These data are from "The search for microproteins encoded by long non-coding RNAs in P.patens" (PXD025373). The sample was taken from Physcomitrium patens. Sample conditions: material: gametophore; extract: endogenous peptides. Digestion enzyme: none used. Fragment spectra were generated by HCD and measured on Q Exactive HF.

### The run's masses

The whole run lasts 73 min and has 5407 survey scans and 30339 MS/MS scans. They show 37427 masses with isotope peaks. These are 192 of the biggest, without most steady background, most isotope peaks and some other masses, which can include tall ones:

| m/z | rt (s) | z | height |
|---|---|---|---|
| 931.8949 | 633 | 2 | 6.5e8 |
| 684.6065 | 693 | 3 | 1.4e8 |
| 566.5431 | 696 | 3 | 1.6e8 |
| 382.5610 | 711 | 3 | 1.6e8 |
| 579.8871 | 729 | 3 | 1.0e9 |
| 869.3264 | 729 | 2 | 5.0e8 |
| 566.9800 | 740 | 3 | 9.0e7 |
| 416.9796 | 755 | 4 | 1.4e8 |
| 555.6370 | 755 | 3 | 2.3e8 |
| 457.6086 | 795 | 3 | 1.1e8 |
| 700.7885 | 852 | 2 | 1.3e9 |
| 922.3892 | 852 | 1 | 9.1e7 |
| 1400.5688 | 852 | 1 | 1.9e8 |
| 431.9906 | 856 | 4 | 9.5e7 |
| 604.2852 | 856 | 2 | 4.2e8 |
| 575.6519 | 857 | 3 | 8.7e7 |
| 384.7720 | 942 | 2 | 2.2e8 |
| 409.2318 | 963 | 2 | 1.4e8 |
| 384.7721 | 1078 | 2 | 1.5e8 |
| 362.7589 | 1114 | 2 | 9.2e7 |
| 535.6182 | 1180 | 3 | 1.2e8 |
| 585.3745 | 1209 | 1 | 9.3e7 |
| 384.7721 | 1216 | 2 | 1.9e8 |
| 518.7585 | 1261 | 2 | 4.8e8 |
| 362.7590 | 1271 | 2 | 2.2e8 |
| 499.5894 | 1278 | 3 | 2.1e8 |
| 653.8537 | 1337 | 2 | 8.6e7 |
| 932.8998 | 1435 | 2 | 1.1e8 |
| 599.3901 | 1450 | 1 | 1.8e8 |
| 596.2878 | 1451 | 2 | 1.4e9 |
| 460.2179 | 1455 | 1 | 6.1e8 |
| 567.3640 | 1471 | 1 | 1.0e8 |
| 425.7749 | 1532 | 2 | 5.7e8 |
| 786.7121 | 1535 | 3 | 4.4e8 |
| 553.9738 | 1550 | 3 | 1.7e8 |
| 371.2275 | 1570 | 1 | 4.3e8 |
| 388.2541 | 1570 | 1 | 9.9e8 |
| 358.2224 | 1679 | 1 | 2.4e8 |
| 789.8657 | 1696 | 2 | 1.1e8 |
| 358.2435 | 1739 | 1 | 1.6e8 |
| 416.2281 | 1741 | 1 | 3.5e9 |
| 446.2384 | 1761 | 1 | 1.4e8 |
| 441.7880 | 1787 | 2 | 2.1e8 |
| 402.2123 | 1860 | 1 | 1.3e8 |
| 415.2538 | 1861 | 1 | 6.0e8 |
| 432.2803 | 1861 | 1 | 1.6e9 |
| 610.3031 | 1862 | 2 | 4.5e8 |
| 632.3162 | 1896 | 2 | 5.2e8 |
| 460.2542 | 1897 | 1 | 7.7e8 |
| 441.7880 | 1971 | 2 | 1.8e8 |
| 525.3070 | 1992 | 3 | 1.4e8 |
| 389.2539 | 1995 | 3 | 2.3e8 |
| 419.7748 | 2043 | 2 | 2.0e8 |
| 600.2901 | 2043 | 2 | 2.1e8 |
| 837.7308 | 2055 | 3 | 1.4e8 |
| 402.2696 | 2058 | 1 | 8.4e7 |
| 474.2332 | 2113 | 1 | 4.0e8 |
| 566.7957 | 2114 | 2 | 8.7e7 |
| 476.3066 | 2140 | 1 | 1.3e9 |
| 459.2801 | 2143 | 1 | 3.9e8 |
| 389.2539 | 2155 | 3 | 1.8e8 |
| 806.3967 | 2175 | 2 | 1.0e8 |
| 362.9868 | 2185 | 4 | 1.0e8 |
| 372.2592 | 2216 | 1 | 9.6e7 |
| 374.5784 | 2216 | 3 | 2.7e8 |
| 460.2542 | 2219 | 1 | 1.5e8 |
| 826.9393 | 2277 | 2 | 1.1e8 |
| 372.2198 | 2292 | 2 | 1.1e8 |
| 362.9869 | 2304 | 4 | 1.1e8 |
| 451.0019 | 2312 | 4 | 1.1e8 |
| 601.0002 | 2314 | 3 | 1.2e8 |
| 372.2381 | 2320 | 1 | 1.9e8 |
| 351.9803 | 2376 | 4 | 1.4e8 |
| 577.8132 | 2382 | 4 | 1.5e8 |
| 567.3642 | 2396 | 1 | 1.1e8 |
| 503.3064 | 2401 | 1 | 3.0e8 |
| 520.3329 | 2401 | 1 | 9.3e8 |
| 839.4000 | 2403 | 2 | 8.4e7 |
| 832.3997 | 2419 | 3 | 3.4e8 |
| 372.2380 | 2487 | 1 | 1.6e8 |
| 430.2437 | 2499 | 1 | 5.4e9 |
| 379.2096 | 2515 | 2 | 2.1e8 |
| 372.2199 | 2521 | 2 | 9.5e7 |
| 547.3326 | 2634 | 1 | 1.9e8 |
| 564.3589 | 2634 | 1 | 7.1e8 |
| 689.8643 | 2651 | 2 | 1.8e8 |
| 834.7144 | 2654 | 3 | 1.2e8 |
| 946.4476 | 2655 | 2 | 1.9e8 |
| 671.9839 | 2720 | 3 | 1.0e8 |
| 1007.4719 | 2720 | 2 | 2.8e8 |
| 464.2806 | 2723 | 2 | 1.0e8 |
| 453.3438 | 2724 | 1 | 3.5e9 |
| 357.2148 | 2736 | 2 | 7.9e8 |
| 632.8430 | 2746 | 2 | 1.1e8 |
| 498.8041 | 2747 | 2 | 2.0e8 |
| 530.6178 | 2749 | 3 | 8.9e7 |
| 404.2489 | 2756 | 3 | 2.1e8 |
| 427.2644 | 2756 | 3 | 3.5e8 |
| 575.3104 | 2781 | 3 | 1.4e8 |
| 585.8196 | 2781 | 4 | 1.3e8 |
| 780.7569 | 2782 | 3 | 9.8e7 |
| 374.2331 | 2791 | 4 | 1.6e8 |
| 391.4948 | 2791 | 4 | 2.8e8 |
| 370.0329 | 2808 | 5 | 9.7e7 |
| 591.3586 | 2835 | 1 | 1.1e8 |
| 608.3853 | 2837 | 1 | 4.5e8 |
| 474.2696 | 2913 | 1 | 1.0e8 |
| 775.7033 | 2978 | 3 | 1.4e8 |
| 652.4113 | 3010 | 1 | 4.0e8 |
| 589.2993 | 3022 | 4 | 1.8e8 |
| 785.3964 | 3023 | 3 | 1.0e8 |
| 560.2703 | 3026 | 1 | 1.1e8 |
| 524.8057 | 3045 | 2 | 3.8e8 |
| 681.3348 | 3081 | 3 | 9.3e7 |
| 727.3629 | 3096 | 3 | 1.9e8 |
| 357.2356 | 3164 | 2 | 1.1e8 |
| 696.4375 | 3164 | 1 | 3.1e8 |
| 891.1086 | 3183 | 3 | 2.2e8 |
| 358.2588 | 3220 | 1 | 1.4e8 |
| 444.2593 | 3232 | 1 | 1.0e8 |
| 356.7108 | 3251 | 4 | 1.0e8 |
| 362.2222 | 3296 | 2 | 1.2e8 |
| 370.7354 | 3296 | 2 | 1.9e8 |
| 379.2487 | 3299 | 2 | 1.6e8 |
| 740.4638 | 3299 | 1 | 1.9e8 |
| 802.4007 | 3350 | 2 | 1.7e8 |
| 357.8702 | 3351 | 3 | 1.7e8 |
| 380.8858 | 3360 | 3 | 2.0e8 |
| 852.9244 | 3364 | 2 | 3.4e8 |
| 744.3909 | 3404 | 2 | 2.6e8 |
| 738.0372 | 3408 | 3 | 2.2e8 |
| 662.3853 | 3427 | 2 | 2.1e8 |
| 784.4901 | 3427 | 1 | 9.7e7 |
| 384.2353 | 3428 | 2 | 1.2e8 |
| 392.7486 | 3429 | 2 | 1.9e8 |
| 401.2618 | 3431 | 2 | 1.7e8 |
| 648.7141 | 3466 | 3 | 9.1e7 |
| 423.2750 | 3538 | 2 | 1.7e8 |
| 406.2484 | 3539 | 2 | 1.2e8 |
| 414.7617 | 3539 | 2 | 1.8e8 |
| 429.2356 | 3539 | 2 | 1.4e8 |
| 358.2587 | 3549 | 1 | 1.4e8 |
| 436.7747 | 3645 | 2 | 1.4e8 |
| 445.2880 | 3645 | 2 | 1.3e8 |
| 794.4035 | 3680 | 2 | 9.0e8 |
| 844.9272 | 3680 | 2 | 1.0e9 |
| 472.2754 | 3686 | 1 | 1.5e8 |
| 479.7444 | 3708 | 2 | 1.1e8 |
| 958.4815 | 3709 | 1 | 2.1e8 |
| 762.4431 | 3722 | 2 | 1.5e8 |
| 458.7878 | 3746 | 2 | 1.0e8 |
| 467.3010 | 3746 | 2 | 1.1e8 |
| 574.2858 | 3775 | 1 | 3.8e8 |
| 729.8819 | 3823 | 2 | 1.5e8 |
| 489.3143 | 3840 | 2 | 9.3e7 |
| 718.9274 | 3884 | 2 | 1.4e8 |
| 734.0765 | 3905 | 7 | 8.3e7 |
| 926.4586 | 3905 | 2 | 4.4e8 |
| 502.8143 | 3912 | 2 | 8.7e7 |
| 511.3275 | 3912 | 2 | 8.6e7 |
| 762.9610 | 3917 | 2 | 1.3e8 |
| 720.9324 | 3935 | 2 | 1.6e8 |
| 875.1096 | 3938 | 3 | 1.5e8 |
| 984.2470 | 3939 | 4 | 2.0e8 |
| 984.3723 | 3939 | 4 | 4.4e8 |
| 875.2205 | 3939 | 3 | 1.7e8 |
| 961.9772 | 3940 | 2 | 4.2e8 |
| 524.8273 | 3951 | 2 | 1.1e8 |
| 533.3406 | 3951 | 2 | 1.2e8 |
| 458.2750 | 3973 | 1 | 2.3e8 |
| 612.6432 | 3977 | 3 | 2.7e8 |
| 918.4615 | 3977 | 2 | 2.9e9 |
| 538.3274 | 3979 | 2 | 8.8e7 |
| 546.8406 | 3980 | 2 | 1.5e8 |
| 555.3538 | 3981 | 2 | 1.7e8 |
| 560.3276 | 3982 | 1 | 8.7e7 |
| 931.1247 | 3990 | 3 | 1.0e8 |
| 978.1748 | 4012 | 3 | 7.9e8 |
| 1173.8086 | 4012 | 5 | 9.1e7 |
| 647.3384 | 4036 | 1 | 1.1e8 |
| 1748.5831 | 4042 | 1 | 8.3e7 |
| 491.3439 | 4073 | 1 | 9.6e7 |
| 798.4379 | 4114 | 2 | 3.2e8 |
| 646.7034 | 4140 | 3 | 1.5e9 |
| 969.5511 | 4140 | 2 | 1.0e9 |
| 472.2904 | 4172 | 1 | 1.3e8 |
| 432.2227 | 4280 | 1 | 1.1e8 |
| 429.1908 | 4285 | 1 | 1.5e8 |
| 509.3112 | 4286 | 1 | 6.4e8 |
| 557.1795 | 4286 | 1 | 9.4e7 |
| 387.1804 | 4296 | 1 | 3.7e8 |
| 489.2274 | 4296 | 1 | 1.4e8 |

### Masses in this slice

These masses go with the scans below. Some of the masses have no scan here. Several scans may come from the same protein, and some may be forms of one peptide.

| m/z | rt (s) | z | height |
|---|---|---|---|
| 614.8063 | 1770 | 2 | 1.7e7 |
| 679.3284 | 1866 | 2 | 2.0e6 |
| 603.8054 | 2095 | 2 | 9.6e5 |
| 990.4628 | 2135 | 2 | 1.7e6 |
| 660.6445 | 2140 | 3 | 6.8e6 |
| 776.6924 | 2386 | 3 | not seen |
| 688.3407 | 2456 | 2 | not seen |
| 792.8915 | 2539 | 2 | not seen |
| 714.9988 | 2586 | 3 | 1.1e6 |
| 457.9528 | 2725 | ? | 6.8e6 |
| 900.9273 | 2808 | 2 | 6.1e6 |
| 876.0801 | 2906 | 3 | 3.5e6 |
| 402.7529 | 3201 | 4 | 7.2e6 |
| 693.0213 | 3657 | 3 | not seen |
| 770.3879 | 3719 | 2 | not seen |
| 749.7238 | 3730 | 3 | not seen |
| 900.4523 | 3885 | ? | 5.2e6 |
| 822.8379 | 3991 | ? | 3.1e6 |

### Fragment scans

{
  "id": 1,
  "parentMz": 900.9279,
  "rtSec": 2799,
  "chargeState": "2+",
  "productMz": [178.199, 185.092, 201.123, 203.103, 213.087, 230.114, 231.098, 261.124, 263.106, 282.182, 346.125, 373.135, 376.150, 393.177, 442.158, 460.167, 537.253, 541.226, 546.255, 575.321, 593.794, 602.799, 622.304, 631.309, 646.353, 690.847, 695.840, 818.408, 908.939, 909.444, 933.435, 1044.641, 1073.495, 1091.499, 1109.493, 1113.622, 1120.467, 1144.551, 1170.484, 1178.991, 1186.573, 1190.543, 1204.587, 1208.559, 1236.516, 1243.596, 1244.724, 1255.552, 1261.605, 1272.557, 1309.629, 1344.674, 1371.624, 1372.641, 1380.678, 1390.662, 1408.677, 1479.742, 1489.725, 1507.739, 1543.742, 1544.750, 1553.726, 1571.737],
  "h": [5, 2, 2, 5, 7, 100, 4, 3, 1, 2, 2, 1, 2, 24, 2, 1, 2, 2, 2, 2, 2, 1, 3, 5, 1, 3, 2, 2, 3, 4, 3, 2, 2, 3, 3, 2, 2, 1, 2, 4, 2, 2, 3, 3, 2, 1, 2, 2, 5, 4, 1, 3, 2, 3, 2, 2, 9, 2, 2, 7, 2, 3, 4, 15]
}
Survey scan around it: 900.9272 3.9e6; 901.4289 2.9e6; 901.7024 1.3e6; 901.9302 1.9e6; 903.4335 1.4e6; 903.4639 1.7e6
Assignments: {"y2 +PN": 230.114, "y3 +Y": 393.177, "b2 +VT": 201.123, "b5 +VKM(ox)": 575.321, "b8 +GAD": 818.408, "b9 +D": 933.435, "b11 +GT": 1091.499, "b11^2": 546.255, "b12 +L": 1204.587, "b12^2": 602.799, "b13 +G": 1261.605, "b13^2": 631.309, "b14 +F": 1408.677, "b15 +Y": 1571.737, "y2-NH3": 213.087, "y3-NH3": 376.150, "b3-H2O": 282.182, "b11-H2O": 1073.495, "b11-H2O^2": 537.253, "b12-H2O": 1186.573, "b12-H2O^2": 593.794, "b13-H2O": 1243.596, "b13-H2O^2": 622.304, "b14-CH4SO": 1344.674, "b14-H2O": 1390.662, "b14-H2O^2": 695.840, "b15-CH4SO": 1507.739, "b15-H2O": 1553.726, "a14": 1380.678, "a15": 1543.742, "int. YP": 261.124, "a15 isotope": 1544.750}
First choice: VTVKM(ox)GADDGTLGFYPN (near certain, 99%)
Protein: Plastocyanin (LOC112274486, A9RT82)

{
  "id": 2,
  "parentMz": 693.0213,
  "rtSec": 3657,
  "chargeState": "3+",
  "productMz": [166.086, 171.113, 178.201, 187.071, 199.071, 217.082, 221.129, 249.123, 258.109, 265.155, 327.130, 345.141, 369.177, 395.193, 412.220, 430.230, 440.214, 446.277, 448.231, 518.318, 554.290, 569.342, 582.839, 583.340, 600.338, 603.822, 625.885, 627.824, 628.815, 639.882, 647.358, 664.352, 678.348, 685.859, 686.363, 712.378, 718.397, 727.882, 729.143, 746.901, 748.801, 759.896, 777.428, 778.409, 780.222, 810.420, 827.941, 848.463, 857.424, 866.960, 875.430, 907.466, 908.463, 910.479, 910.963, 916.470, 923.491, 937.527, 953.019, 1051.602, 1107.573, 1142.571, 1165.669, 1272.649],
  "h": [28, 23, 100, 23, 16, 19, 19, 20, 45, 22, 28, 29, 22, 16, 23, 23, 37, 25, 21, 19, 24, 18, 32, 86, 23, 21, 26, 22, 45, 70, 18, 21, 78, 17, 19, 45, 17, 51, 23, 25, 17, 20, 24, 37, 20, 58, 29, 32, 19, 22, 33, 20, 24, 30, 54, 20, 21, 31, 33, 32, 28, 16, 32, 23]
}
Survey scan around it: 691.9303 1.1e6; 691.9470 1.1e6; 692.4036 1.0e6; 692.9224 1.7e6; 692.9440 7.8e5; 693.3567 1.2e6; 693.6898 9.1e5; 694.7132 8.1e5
Assignments: {"y1 +F": 166.086, "y2 +V": 265.155, "y6": 712.378, "y7^2 +F": 430.230, "y8 +G": 916.470, "y11 +NNK": 1272.649, "y12^2 +V": 686.363, "y13^2 +F": 759.896, "y14^2 +T": 810.420, "y15^2 +I": 866.960, "y16^2 +S": 910.479, "b3 +AGE": 258.109, "b4 +S": 345.141, "b16^2": 857.424, "b4-H2O": 327.130, "b5-H2O": 440.214, "int. PHNV": 448.231}
First choice: AGESITFVNNKGFPHNVVF (near certain, 99%)
Protein: Plastocyanin (LOC112274486, A9RT82)

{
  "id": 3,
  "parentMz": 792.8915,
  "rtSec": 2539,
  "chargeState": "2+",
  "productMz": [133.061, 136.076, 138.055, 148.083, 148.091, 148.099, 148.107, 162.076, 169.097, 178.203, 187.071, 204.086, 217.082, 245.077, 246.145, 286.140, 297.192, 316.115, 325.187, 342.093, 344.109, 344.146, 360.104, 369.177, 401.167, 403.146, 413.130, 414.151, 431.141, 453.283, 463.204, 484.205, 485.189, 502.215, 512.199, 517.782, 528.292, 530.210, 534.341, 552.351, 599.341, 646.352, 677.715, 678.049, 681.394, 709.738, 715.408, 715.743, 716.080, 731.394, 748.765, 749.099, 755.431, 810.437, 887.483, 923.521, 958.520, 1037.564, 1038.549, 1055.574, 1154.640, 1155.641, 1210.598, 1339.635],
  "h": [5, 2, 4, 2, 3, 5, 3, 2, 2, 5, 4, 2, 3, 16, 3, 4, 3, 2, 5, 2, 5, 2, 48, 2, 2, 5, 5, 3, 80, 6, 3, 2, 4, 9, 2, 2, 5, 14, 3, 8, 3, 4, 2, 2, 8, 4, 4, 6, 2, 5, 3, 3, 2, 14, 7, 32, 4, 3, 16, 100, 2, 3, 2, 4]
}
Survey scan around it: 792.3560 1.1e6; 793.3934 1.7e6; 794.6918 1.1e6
Assignments: {"y1 +N": 133.061, "y2 +I": 246.145, "y6": 731.394, "y8 +GV": 887.483, "y9 +A": 958.520, "y10 +P": 1055.574, "y10^2": 528.292, "y11 +V": 1154.640, "b2 +DE": 245.077, "b3 +D": 360.104, "b4 +A": 431.141, "b5 +V": 530.210, "b12": 1210.598, "b13 +E": 1339.635, "y10-H2O": 1037.564, "y10-NH3": 1038.549, "b3-H2O": 342.093, "b4-H2O": 413.130, "b5-H2O": 512.199, "a2": 217.082, "a4": 403.146, "a5": 502.215, "int. PA": 169.097, "int. DA": 187.071, "int. DAV": 286.140, "int. EDA": 316.115, "int. VPAG": 325.187, "int. PAGVK": 453.283, "int. PAGVKV": 552.351, "y11 isotope": 1155.641}
First choice: DEDAVPAGVKVEEIN (toss-up, 50%) / DEDAVPAGVKVEELN (toss-up, 50%)
The I/L forms fit the peaks equally well.
Protein: Plastocyanin (LOC112274486, A9RT82)

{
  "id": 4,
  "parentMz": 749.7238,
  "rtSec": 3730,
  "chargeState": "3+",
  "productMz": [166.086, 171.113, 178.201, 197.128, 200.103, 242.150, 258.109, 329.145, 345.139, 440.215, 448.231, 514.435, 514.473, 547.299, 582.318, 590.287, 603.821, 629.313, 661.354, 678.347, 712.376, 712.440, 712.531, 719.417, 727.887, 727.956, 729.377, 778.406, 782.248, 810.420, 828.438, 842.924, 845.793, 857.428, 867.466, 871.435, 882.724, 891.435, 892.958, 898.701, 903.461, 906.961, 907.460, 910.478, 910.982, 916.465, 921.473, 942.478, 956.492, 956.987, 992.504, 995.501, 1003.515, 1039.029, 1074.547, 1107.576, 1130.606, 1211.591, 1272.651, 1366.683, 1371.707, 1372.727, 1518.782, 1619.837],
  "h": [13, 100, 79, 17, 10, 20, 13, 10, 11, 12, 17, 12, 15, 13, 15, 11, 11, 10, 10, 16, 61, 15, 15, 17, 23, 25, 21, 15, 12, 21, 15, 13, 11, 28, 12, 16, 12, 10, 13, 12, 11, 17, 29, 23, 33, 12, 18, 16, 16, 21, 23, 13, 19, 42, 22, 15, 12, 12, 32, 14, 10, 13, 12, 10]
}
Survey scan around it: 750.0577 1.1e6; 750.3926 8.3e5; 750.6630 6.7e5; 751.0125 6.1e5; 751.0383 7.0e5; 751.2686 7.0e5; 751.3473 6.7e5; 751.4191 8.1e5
Against scan 2, this peptide measures about 170.11 Da heavier. Shared peaks include scan 2's y1, y6, y8, y11, y14^2 and y16^2. Shifted by that mass, divided by the ion's charge: scan 2's b16^2 to 942.478 (b18^2 here).
Assignments: {"y1 +F": 166.086, "y6": 712.376, "y8 +GF": 916.465, "y11 +NNK": 1272.651, "y12 +V": 1371.707, "y13 +F": 1518.782, "y14 +T": 1619.837, "y14^2": 810.420, "y16^2 +SI": 910.478, "y18^2 +GE": 1003.515, "y19^2 +A": 1039.029, "y20^2 +A": 1074.547, "b2 +VA": 171.113, "b3 +A": 242.150, "b8": 729.377, "b18^2": 942.478, "int. AAG": 200.103, "int. AGE": 258.109, "int. AAGE": 329.145, "int. AGES": 345.139, "int. PHNV": 448.231, "int. PHNVV": 547.299, "y16^2 isotope": 910.982}
First choice: VAAGESITFVNNKGFPHNVVF (near certain, 99%)
Protein: Plastocyanin (LOC112274486, A9RT82)

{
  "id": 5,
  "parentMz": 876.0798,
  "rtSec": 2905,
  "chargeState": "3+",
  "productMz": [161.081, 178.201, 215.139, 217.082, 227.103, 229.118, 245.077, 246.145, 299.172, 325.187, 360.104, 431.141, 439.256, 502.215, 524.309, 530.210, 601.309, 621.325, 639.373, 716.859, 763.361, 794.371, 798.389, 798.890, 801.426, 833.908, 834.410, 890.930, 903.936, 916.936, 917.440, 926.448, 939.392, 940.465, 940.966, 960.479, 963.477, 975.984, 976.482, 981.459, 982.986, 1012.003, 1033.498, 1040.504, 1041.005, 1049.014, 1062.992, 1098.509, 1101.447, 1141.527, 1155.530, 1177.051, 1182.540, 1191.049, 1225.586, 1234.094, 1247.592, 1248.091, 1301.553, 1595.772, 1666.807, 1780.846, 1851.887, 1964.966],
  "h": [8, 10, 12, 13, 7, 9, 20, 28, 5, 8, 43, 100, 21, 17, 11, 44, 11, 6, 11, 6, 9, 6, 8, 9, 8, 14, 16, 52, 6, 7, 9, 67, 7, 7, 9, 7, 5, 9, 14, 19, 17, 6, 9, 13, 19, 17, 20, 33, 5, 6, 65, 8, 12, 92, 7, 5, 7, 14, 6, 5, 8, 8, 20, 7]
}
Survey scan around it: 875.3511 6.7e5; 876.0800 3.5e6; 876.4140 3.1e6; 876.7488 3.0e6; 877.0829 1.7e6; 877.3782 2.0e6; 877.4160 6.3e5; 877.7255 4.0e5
Assignments: {"y2 +LN": 246.145, "y7": 794.371, "y19^2": 1049.014, "b2 +DE": 245.077, "b3 +D": 360.104, "b4 +A": 431.141, "b5 +V": 530.210, "b17^2": 916.936, "b18^2 +E": 981.459, "b19^2 +Y": 1062.992, "b20^2 +A": 1098.509, "b21^2 +N": 1155.530, "b22^2 +A": 1191.049, "b23^2 +L": 1247.592, "y2-NH3": 229.118, "y3-H2O": 299.172, "y19-NH3^2": 1040.504, "b22-NH3^2": 1182.540, "a2": 217.082, "a5": 502.215, "int. VPAG": 325.187, "b17^2 isotope": 917.440, "y19-NH3^2 isotope": 1041.005, "b23^2 isotope": 1248.091}
First choice: DEDAVPAGVKVEEINHEEYANALN (very likely, 90%)
Protein: Plastocyanin (LOC112274486, A9RT82)

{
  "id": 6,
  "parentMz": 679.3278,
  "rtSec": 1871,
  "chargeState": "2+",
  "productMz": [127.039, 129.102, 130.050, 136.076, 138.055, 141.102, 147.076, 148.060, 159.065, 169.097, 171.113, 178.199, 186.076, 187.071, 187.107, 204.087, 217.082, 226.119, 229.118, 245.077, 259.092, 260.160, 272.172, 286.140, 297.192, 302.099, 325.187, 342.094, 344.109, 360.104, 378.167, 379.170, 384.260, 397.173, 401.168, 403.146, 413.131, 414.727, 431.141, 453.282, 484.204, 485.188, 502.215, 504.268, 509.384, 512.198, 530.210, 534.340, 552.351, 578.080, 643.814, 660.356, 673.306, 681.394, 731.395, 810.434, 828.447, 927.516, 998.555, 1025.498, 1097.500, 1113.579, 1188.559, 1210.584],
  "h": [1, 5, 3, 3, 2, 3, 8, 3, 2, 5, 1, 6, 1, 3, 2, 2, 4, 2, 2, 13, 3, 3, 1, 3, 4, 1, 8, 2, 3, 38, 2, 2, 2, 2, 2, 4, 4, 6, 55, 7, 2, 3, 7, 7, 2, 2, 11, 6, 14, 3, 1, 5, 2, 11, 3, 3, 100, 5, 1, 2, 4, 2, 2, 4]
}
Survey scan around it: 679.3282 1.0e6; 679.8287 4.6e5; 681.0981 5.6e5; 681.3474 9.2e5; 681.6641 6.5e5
Compared with scan 5, this peptide measures about 1268.58 Da lighter. The peaks in common include scan 5's b2, b3, b4 and b5. Shifted by that mass, divided by the ion's charge: scan 5's y19^2 to 414.727 (y8^2 here).
Assignments: {"y1 +E": 148.060, "y4 +KVE": 504.268, "y6 +GV": 660.356, "y7 +A": 731.395, "y8 +P": 828.447, "y8^2": 414.727, "y9 +V": 927.516, "y10 +A": 998.555, "y11 +D": 1113.579, "b2 +DE": 245.077, "b3 +D": 360.104, "b4 +A": 431.141, "b5 +V": 530.210, "y1-H2O": 130.050, "y2-H2O": 259.092, "y8-H2O": 810.434, "b3-H2O": 342.094, "b4-H2O": 413.131, "b5-H2O": 512.198, "a2": 217.082, "a4": 403.146, "a5": 502.215, "int. PA-CO": 141.102, "int. PA": 169.097, "int. AV": 171.113, "int. DA": 187.071, "int. PAG": 226.119, "int. VE": 229.118, "int. DAV": 286.140, "int. VPAG": 325.187, "int. GVKV": 384.260, "int. PAGVK": 453.282, "int. PAGVKV": 552.351}
First choice: DEDAVPAGVKVEE (near certain, 99%)
Protein: Plastocyanin (LOC112274486, A9RT82)

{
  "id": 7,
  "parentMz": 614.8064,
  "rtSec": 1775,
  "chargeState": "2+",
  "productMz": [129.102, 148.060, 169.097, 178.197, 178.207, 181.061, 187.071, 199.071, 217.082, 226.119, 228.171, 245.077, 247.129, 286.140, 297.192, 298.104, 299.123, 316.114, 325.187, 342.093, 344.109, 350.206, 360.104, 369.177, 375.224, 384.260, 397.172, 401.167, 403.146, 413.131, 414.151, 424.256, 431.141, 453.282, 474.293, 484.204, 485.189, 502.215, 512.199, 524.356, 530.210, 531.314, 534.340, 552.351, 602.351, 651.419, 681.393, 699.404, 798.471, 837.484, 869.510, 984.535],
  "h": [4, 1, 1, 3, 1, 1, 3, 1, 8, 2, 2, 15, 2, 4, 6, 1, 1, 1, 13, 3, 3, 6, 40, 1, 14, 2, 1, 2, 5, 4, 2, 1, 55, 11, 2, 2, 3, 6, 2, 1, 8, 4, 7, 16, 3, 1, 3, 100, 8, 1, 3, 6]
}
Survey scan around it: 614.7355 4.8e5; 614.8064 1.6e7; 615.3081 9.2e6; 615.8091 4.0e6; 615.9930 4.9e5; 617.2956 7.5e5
Against scan 6, this peptide measures about 129.04 Da lighter. The peaks in common include scan 6's b2, b3, b4, b5 and y1. Moved by the same mass, divided by the ion's charge: that scan's y4 to 375.224 (y3 here), y6 to 531.314 (y5 here), y7 to 602.351 (y6 here), y8 to 699.404 (y7 here), y8^2 to 350.206 (y7^2 here).
Assignments: {"y1 +E": 148.060, "y2 +V": 247.129, "y3 +K": 375.224, "y4 +V": 474.293, "y5 +G": 531.314, "y6 +A": 602.351, "y7 +P": 699.404, "y7^2": 350.206, "y8 +V": 798.471, "y9 +A": 869.510, "y10 +D": 984.535, "b2 +DE": 245.077, "b3 +D": 360.104, "b4 +A": 431.141, "b5 +V": 530.210, "y7-H2O": 681.393, "b3-H2O": 342.093, "b4-H2O": 413.131, "b5-H2O": 512.199, "a2": 217.082, "a4": 403.146, "a5": 502.215, "int. PA": 169.097, "int. DA": 187.071, "int. PAG": 226.119, "int. VK": 228.171, "int. DAV": 286.140, "int. EDA-H2O": 298.104, "int. EDA": 316.114, "int. VPAG": 325.187, "int. GVKV": 384.260, "int. PAGVK": 453.282, "int. PAGVKV": 552.351}
First choice: DEDAVPAGVKVE (near certain, 99%)
Protein: Plastocyanin (LOC112274486, A9RT82)

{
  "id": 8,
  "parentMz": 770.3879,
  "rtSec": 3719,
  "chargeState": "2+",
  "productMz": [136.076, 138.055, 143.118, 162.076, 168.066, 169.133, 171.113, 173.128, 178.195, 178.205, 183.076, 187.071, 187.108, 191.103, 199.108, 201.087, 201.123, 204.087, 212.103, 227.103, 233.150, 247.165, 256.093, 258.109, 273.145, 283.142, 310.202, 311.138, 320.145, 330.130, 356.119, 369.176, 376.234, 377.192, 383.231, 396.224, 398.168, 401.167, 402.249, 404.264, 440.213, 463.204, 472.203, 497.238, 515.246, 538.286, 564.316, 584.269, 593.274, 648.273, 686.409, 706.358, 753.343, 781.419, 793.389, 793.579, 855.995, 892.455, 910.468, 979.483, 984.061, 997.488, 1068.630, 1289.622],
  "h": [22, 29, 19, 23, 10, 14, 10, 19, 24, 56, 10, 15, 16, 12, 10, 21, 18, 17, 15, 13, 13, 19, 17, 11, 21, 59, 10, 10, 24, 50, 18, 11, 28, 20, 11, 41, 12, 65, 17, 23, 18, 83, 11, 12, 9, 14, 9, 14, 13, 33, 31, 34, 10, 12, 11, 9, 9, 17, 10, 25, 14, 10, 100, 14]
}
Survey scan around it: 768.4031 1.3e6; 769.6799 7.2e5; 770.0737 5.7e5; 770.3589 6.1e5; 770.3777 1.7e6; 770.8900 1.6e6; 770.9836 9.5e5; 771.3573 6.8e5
Assignments: {"y2 +IT": 233.150, "b2 +FY": 311.138, "b5 +PNA": 593.274, "b6 +I": 706.358, "b7 +S": 793.389, "b8 +V": 892.455, "b13-H2O": 1289.622, "a2": 283.142, "immonium Y": 136.076}
First choice: FYPNAISVAAGESIT (very likely, 90%)
Protein: Plastocyanin (LOC112274486, A9RT82)

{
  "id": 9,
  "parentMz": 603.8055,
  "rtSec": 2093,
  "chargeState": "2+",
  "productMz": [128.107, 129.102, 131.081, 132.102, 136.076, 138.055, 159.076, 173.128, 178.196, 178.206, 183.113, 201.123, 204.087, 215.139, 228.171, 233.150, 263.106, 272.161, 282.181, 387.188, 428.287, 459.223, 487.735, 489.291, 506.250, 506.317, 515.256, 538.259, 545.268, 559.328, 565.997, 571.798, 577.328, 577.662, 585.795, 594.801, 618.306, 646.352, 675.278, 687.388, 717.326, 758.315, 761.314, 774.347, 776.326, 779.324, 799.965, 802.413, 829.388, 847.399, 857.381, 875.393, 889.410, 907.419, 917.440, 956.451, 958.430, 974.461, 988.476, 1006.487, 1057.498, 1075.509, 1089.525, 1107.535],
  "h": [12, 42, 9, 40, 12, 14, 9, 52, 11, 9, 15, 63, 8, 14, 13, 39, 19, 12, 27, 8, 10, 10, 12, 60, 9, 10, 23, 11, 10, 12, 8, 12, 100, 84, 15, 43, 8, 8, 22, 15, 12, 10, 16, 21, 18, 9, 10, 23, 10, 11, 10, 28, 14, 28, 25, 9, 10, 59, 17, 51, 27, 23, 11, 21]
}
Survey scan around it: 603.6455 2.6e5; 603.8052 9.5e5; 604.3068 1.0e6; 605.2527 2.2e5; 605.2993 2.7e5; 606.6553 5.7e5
Assignments: {"y1 +L": 132.102, "y2 +T": 233.150, "y8": 779.324, "y9 +K": 907.419, "y10 +V": 1006.487, "y11 +T": 1107.535, "b2 +VT": 201.123, "b4 +VK": 428.287, "b5 +M": 559.328, "b7 +GA": 687.388, "b8 +D": 802.413, "b9 +D": 917.440, "b9^2": 459.223, "b10 +G": 974.461, "b10^2": 487.735, "b11 +T": 1075.509, "b11^2": 538.259, "y2-H2O": 215.139, "y3-H2O": 272.161, "y4-H2O": 387.188, "y8-H2O": 761.314, "y9-H2O": 889.410, "y10-H2O": 988.476, "y11-H2O": 1089.525, "y11-H2O^2": 545.268, "b2-H2O": 183.113, "b3-H2O": 282.181, "b10-H2O": 956.451, "b11-H2O": 1057.498, "a2": 173.128, "prec-H2O^2": 594.801, "int. GT-CO": 131.081, "int. GT": 159.076, "int. VK": 228.171}
First choice: VTVKMGADDGTL (near certain, 99%)
Protein: Plastocyanin (LOC112274486, A9RT82)

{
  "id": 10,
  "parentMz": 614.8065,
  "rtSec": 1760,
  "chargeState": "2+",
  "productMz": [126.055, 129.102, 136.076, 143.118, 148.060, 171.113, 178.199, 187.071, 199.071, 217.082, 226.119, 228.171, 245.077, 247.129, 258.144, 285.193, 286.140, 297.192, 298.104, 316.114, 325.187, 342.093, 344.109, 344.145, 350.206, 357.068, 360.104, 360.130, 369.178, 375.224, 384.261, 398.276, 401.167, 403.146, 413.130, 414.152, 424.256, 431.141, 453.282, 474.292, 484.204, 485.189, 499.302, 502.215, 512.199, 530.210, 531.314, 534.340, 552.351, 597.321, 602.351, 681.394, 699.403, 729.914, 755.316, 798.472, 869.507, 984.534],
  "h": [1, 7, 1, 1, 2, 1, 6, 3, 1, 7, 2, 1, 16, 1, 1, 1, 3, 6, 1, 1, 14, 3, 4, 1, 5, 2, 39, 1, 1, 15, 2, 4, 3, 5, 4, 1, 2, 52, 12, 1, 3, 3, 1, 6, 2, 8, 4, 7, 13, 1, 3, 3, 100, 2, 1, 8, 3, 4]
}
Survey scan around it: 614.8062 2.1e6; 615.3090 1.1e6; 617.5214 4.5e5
Same precursor as scan 7 and at about the same time. Shared peaks include scan 7's y4, y5, y6, y7, y7^2, y8, y9 and y10.
Assignments: {"y1 +E": 148.060, "y2 +V": 247.129, "y3 +K": 375.224, "y4 +V": 474.292, "y5 +G": 531.314, "y6 +A": 602.351, "y7 +P": 699.403, "y7^2": 350.206, "y8 +V": 798.472, "y9 +A": 869.507, "y10 +D": 984.534, "b2 +DE": 245.077, "b3 +D": 360.104, "b4 +A": 431.141, "b5 +V": 530.210, "b8 +PAG": 755.316, "y7-H2O": 681.394, "b3-H2O": 342.093, "b4-H2O": 413.130, "b5-H2O": 512.199, "a2": 217.082, "a4": 403.146, "a5": 502.215, "int. AV-CO": 143.118, "int. AV": 171.113, "int. DA": 187.071, "int. PAG": 226.119, "int. VK": 228.171, "int. GVK": 285.193, "int. DAV": 286.140, "int. EDA-H2O": 298.104, "int. EDA": 316.114, "int. VPAG": 325.187, "int. GVKV": 384.261, "int. PAGVK": 453.282, "int. PAGVKV": 552.351}
First choice: DEDAVPAGVKVE (near certain, 99%)
Protein: Plastocyanin (LOC112274486, A9RT82)

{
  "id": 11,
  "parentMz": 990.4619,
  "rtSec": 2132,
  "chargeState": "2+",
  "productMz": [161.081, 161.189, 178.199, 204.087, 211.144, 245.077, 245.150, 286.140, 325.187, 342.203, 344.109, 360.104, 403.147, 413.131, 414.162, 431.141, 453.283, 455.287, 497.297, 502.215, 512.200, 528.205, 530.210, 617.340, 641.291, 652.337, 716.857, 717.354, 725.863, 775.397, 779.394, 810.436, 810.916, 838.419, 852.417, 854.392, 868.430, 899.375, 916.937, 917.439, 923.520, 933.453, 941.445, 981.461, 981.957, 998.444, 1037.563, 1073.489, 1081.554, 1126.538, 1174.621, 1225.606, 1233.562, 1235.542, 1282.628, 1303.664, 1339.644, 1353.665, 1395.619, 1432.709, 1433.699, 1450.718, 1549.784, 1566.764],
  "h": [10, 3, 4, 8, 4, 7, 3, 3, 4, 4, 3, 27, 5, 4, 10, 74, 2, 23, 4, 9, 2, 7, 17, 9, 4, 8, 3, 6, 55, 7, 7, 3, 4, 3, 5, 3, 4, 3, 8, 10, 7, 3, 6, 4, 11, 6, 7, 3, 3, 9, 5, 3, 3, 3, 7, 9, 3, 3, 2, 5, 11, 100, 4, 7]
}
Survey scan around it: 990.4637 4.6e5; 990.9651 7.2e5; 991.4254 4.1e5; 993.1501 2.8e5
Against scan 6, the neutral mass is about 622.27 Da heavier. Recurring here: scan 6's b2, b3, b4 and b5. Shifted by that mass, divided by the ion's charge: scan 6's y4 to 1126.538 (y9 here), y6 to 1282.628 (y11 here), y7 to 1353.665 (y12 here), y8 to 1450.718 (y13 here), y8^2 to 725.863 (y13^2 here).
Assignments: {"y3 +HEE": 414.162, "y4 +N": 528.205, "y5 +I": 641.291, "y7 +EE": 899.375, "y8 +V": 998.444, "y9 +K": 1126.538, "y10 +V": 1225.606, "y11 +G": 1282.628, "y12 +A": 1353.665, "y13 +P": 1450.718, "y13^2": 725.863, "y14 +V": 1549.784, "y14^2": 775.397, "y15^2 +A": 810.916, "y16^2 +D": 868.430, "b2 +DE": 245.077, "b3 +D": 360.104, "b4 +A": 431.141, "b5 +V": 530.210, "b9": 854.392, "b11 +KV": 1081.554, "b13 +EE": 1339.644, "b15 +IN": 1566.764, "b16^2 +H": 852.417, "b17^2 +E": 916.937, "y13-H2O": 1432.709, "y13-NH3": 1433.699, "y13-H2O^2": 716.857, "y13-NH3^2": 717.354, "b4-H2O": 413.131, "b5-H2O": 512.200, "a4": 403.147, "a5": 502.215, "prec-H2O^2": 981.461, "prec-NH3^2": 981.957, "int. DAV": 286.140, "int. VPAG": 325.187, "int. PAGVK": 453.283, "b17^2 isotope": 917.439}
First choice: DEDAVPAGVKVEEINHEE (near certain, 99%)
Protein: Plastocyanin (LOC112274486, A9RT82)

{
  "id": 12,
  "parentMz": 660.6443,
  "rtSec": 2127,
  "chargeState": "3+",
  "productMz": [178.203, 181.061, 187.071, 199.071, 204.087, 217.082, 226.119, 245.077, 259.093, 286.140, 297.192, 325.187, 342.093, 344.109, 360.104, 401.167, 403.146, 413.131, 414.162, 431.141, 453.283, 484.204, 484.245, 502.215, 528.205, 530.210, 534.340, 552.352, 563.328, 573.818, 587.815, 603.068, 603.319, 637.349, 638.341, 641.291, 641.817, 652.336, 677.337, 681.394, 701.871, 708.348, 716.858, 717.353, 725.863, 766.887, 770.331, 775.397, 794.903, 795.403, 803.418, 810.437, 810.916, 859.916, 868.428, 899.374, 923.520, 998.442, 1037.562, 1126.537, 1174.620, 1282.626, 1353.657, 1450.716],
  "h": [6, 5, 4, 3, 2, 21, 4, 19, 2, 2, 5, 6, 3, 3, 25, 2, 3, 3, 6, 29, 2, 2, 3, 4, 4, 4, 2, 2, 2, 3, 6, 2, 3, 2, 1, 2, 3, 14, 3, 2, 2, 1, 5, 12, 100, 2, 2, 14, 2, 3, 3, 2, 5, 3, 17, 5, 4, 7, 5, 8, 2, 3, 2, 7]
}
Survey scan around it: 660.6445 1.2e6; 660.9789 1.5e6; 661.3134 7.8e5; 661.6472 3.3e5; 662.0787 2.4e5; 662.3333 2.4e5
Same neutral mass as scan 11, in a different charge state and at about the same time. The peaks in common include scan 11's y9, y11, y12, y13, y13^2, y14^2, y15^2 and y16^2.
Assignments: {"y3 +HEE": 414.162, "y4 +N": 528.205, "y5 +I": 641.291, "y6 +E": 770.331, "y7 +E": 899.374, "y8 +V": 998.442, "y9 +K": 1126.537, "y11 +GV": 1282.626, "y11^2": 641.817, "y12 +A": 1353.657, "y12^2": 677.337, "y13 +P": 1450.716, "y13^2": 725.863, "y14^2 +V": 775.397, "y15^2 +A": 810.916, "y16^2 +D": 868.428, "b2 +DE": 245.077, "b3 +D": 360.104, "b4 +A": 431.141, "b5 +V": 530.210, "y2-H2O": 259.093, "y13-H2O^2": 716.858, "y13-NH3^2": 717.353, "y14-NH3^2": 766.887, "y16-NH3^2": 859.916, "b3-H2O": 342.093, "b4-H2O": 413.131, "a2": 217.082, "a4": 403.146, "a5": 502.215, "int. DA": 187.071, "int. PAG": 226.119, "int. DAV": 286.140, "int. VPAG": 325.187, "int. PAGVK": 453.283, "int. PAGVKV": 552.352}
First choice: DEDAVPAGVKVEEINHEE (near certain, 99%)
Protein: Plastocyanin (LOC112274486, A9RT82)

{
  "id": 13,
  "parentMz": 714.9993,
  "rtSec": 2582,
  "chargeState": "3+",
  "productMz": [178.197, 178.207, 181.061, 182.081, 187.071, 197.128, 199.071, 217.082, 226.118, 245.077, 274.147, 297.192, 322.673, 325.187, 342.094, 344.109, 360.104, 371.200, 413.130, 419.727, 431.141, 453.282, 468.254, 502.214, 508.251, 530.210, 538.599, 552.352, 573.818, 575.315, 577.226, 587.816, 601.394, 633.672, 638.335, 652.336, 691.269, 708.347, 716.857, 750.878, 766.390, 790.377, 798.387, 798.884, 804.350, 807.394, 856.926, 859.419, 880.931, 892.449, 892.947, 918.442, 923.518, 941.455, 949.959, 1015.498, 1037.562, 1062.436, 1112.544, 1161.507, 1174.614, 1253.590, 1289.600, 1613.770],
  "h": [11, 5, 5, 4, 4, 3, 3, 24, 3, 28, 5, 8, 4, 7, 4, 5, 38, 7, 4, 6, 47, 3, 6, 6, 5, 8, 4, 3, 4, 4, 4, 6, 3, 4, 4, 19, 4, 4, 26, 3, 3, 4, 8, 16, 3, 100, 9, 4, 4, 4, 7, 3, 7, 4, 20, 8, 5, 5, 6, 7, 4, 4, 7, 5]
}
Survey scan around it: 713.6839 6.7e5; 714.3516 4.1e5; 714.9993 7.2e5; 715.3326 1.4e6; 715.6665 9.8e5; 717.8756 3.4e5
Relative to scan 12, the neutral mass is about 163.06 Da heavier. Shared peaks include that scan's b2, b3, b4 and b5. Moved by the same mass: that scan's y3 to 577.226 (y4 here), y4 to 691.269 (y5 here), y5 to 804.350 (y6 here), y7 to 1062.436 (y8 here), y8 to 1161.507 (y9 here).
Assignments: {"y1 +Y": 182.081, "y4 +HEE": 577.226, "y5 +N": 691.269, "y6 +I": 804.350, "y8 +EE": 1062.436, "y9 +V": 1161.507, "y10 +K": 1289.600, "y14": 1613.770, "y14^2": 807.394, "y15^2 +V": 856.926, "y16^2 +A": 892.449, "y17^2 +D": 949.959, "b2 +DE": 245.077, "b3 +D": 360.104, "b4 +A": 431.141, "b5 +V": 530.210, "y14-H2O^2": 798.387, "y14-NH3^2": 798.884, "y17-NH3^2": 941.455, "b3-H2O": 342.094, "b4-H2O": 413.130, "a2": 217.082, "a5": 502.214, "int. DA": 187.071, "int. VP": 197.128, "int. PAG": 226.118, "int. VPAG": 325.187, "int. PAGVK": 453.282, "int. PAGVKV": 552.352, "y16^2 isotope": 892.947}
First choice: DEDAVPAGVKVEEINHEEY (near certain, 99%)
Protein: Plastocyanin (LOC112274486, A9RT82)

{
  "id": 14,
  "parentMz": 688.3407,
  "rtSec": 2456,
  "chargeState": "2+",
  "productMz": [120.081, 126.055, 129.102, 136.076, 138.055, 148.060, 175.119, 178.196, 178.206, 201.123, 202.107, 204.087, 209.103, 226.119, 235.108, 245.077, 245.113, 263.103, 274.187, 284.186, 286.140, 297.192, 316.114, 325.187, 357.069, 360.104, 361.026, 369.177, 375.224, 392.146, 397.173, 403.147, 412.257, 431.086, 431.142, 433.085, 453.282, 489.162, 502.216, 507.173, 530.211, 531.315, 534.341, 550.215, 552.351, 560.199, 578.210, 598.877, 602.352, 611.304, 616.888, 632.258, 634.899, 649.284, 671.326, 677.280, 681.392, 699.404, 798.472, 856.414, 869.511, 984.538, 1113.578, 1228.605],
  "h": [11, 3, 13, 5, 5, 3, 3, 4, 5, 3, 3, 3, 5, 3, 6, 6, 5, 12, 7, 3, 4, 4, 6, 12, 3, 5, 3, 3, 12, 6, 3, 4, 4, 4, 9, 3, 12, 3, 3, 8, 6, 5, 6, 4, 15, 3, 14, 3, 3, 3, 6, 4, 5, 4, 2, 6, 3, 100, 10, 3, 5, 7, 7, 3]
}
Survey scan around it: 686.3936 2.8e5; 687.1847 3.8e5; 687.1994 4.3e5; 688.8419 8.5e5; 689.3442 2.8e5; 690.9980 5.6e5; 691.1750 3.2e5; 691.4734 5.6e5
Compared with scan 10, the neutral mass is about 147.07 Da heavier. Shared peaks include that scan's y1, y3, y5, y6, y7, y8, y9 and y10. Shifted by that mass: scan 10's b2 to 392.146 (b3 here), b3 to 507.173 (b4 here), b4 to 578.210 (b5 here), b5 to 677.280 (b6 here).
Assignments: {"y1 +E": 148.060, "y3 +KV": 375.224, "y5 +GV": 531.315, "y6 +A": 602.352, "y7 +P": 699.404, "y8 +V": 798.472, "y9 +A": 869.511, "y10 +D": 984.538, "y11 +E": 1113.578, "b2 +FD": 263.103, "b3 +E": 392.146, "b4 +D": 507.173, "b5 +A": 578.210, "b6 +V": 677.280, "y7-H2O": 681.392, "b4-H2O": 489.162, "b5-H2O": 560.199, "a2": 235.108, "a5": 550.215, "a6": 649.284, "int. PAG": 226.119, "int. DE": 245.077, "int. DAV": 286.140, "int. EDA": 316.114, "int. VPAG": 325.187, "int. DED": 360.104, "int. DEDA": 431.142, "int. PAGVK": 453.282, "int. PAGVKV": 552.351, "immonium F": 120.081}
First choice: FDEDAVPAGVKVE (near certain, 99%)
Protein: Plastocyanin (LOC112274486, A9RT82)

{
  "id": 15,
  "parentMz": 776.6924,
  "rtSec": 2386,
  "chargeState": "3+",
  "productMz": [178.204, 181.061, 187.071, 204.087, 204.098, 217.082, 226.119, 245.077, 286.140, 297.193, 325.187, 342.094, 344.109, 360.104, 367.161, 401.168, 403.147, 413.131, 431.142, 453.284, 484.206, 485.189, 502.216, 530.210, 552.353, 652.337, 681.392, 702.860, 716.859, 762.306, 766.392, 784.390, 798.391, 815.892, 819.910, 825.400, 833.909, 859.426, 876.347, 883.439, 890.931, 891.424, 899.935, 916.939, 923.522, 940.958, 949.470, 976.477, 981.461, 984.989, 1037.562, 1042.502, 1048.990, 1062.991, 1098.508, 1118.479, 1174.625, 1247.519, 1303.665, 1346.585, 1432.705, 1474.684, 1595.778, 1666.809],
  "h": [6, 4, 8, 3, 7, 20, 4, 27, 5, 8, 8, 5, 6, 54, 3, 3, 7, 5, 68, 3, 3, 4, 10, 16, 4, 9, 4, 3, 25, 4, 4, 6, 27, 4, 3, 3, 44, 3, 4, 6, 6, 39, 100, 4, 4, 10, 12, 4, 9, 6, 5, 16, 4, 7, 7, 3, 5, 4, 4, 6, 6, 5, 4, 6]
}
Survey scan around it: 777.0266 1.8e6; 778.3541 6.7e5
Against scan 13, this peptide measures about 185.08 Da heavier. Recurring here: that scan's b2, b3, b4 and b5. Moved by the same mass: scan 13's y1 to 367.161 (y3 here), y4 to 762.306 (y6 here), y5 to 876.347 (y7 here), y8 to 1247.519 (y10 here), y9 to 1346.585 (y11 here).
Assignments: {"y2 +AN": 204.098, "y3 +Y": 367.161, "y6 +HEE": 762.306, "y7 +N": 876.347, "y9 +EI": 1118.479, "y10 +E": 1247.519, "y11 +V": 1346.585, "y12 +K": 1474.684, "y14^2 +GV": 815.892, "y16^2 +PA": 899.935, "y17^2 +V": 949.470, "y18^2 +A": 984.989, "y19^2 +D": 1042.502, "b2 +DE": 245.077, "b3 +D": 360.104, "b4 +A": 431.142, "b5 +V": 530.210, "b17^2": 916.939, "b18^2 +E": 981.461, "b19^2 +Y": 1062.991, "b20^2 +A": 1098.508, "y2-NH3": 187.071, "y16-H2O^2": 890.931, "y16-NH3^2": 891.424, "y17-NH3^2": 940.958, "y18-NH3^2": 976.477, "b3-H2O": 342.094, "b4-H2O": 413.131, "a2": 217.082, "a4": 403.147, "a5": 502.216, "int. PAG": 226.119, "int. DAV": 286.140, "int. VPAG": 325.187, "int. PAGVK": 453.284, "int. PAGVKV": 552.353}
First choice: DEDAVPAGVKVEEINHEEYAN (near certain, 99%)
Protein: Plastocyanin (LOC112274486, A9RT82)

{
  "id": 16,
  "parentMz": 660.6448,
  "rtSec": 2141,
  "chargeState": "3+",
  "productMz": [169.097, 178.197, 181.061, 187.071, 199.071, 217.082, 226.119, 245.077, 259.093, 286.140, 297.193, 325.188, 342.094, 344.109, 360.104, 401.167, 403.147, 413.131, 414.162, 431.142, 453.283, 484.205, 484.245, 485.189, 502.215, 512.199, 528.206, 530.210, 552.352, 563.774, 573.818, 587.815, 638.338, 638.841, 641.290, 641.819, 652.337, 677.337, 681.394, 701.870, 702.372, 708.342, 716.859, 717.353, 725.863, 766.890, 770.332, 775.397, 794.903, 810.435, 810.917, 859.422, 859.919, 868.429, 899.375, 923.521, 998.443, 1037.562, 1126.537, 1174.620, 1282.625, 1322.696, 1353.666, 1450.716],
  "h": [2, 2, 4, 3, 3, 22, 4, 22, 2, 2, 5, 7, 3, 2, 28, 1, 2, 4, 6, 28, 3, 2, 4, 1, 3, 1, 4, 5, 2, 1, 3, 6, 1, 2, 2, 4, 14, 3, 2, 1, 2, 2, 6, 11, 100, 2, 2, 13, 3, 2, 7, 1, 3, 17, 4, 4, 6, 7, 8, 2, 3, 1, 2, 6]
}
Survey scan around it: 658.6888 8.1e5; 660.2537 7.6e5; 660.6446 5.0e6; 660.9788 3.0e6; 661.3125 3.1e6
Same precursor as scan 12 and at about the same time. Shared peaks include scan 12's y11^2, y12, y12^2, y13, y13^2, y14^2, y15^2 and y16^2.
Assignments: {"y3 +HEE": 414.162, "y4 +N": 528.206, "y5 +I": 641.290, "y6 +E": 770.332, "y7 +E": 899.375, "y8 +V": 998.443, "y9 +K": 1126.537, "y9^2": 563.774, "y11 +GV": 1282.625, "y11^2": 641.819, "y12 +A": 1353.666, "y12^2": 677.337, "y13 +P": 1450.716, "y13^2": 725.863, "y14^2 +V": 775.397, "y15^2 +A": 810.917, "y16^2 +D": 868.429, "b2 +DE": 245.077, "b3 +D": 360.104, "b4 +A": 431.142, "b5 +V": 530.210, "y2-H2O": 259.093, "y13-H2O^2": 716.859, "y13-NH3^2": 717.353, "y14-NH3^2": 766.890, "y16-H2O^2": 859.422, "y16-NH3^2": 859.919, "b3-H2O": 342.094, "b4-H2O": 413.131, "b5-H2O": 512.199, "a2": 217.082, "a4": 403.147, "a5": 502.215, "int. PA": 169.097, "int. DA": 187.071, "int. PAG": 226.119, "int. DAV": 286.140, "int. VPAG": 325.188, "int. PAGVK": 453.283, "int. PAGVKV": 552.352}
First choice: DEDAVPAGVKVEEINHEE (near certain, 99%)
Protein: Plastocyanin (LOC112274486, A9RT82)

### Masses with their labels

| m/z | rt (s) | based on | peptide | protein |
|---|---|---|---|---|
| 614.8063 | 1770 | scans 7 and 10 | DEDAVPAGVKVE | Plastocyanin (A9RT82) |
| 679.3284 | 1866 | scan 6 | DEDAVPAGVKVEE | Plastocyanin (A9RT82) |
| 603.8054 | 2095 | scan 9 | VTVKMGADDGTL | Plastocyanin (A9RT82) |
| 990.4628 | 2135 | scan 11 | DEDAVPAGVKVEEINHEE | Plastocyanin (A9RT82) |
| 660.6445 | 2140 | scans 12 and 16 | DEDAVPAGVKVEEINHEE | Plastocyanin (A9RT82) |
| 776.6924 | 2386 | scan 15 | DEDAVPAGVKVEEINHEEYAN | Plastocyanin (A9RT82) |
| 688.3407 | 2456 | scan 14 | FDEDAVPAGVKVE | Plastocyanin (A9RT82) |
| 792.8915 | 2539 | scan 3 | DEDAVPAGVKVEEIN (I or L uncertain) | Plastocyanin (A9RT82) |
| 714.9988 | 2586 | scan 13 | DEDAVPAGVKVEEINHEEY | Plastocyanin (A9RT82) |
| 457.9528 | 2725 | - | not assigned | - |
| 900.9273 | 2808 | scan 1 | VTVKM(ox)GADDGTLGFYPN | Plastocyanin (A9RT82) |
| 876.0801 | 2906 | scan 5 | DEDAVPAGVKVEEINHEEYANALN | Plastocyanin (A9RT82) |
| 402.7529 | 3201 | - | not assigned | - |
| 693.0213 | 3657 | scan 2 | AGESITFVNNKGFPHNVVF | Plastocyanin (A9RT82) |
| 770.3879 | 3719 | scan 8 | FYPNAISVAAGESIT | Plastocyanin (A9RT82) |
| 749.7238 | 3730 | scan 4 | VAAGESITFVNNKGFPHNVVF | Plastocyanin (A9RT82) |
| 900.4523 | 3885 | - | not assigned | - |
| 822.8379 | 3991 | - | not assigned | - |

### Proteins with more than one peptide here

- Scans 1, 2, 3, 4, 5, 6, 7, 8, 9, 10, 11, 12, 13, 14, 15 and 16: 13 peptides of Plastocyanin (LOC112274486, A9RT82). These scans cover residues 71-135 of its 167 residues.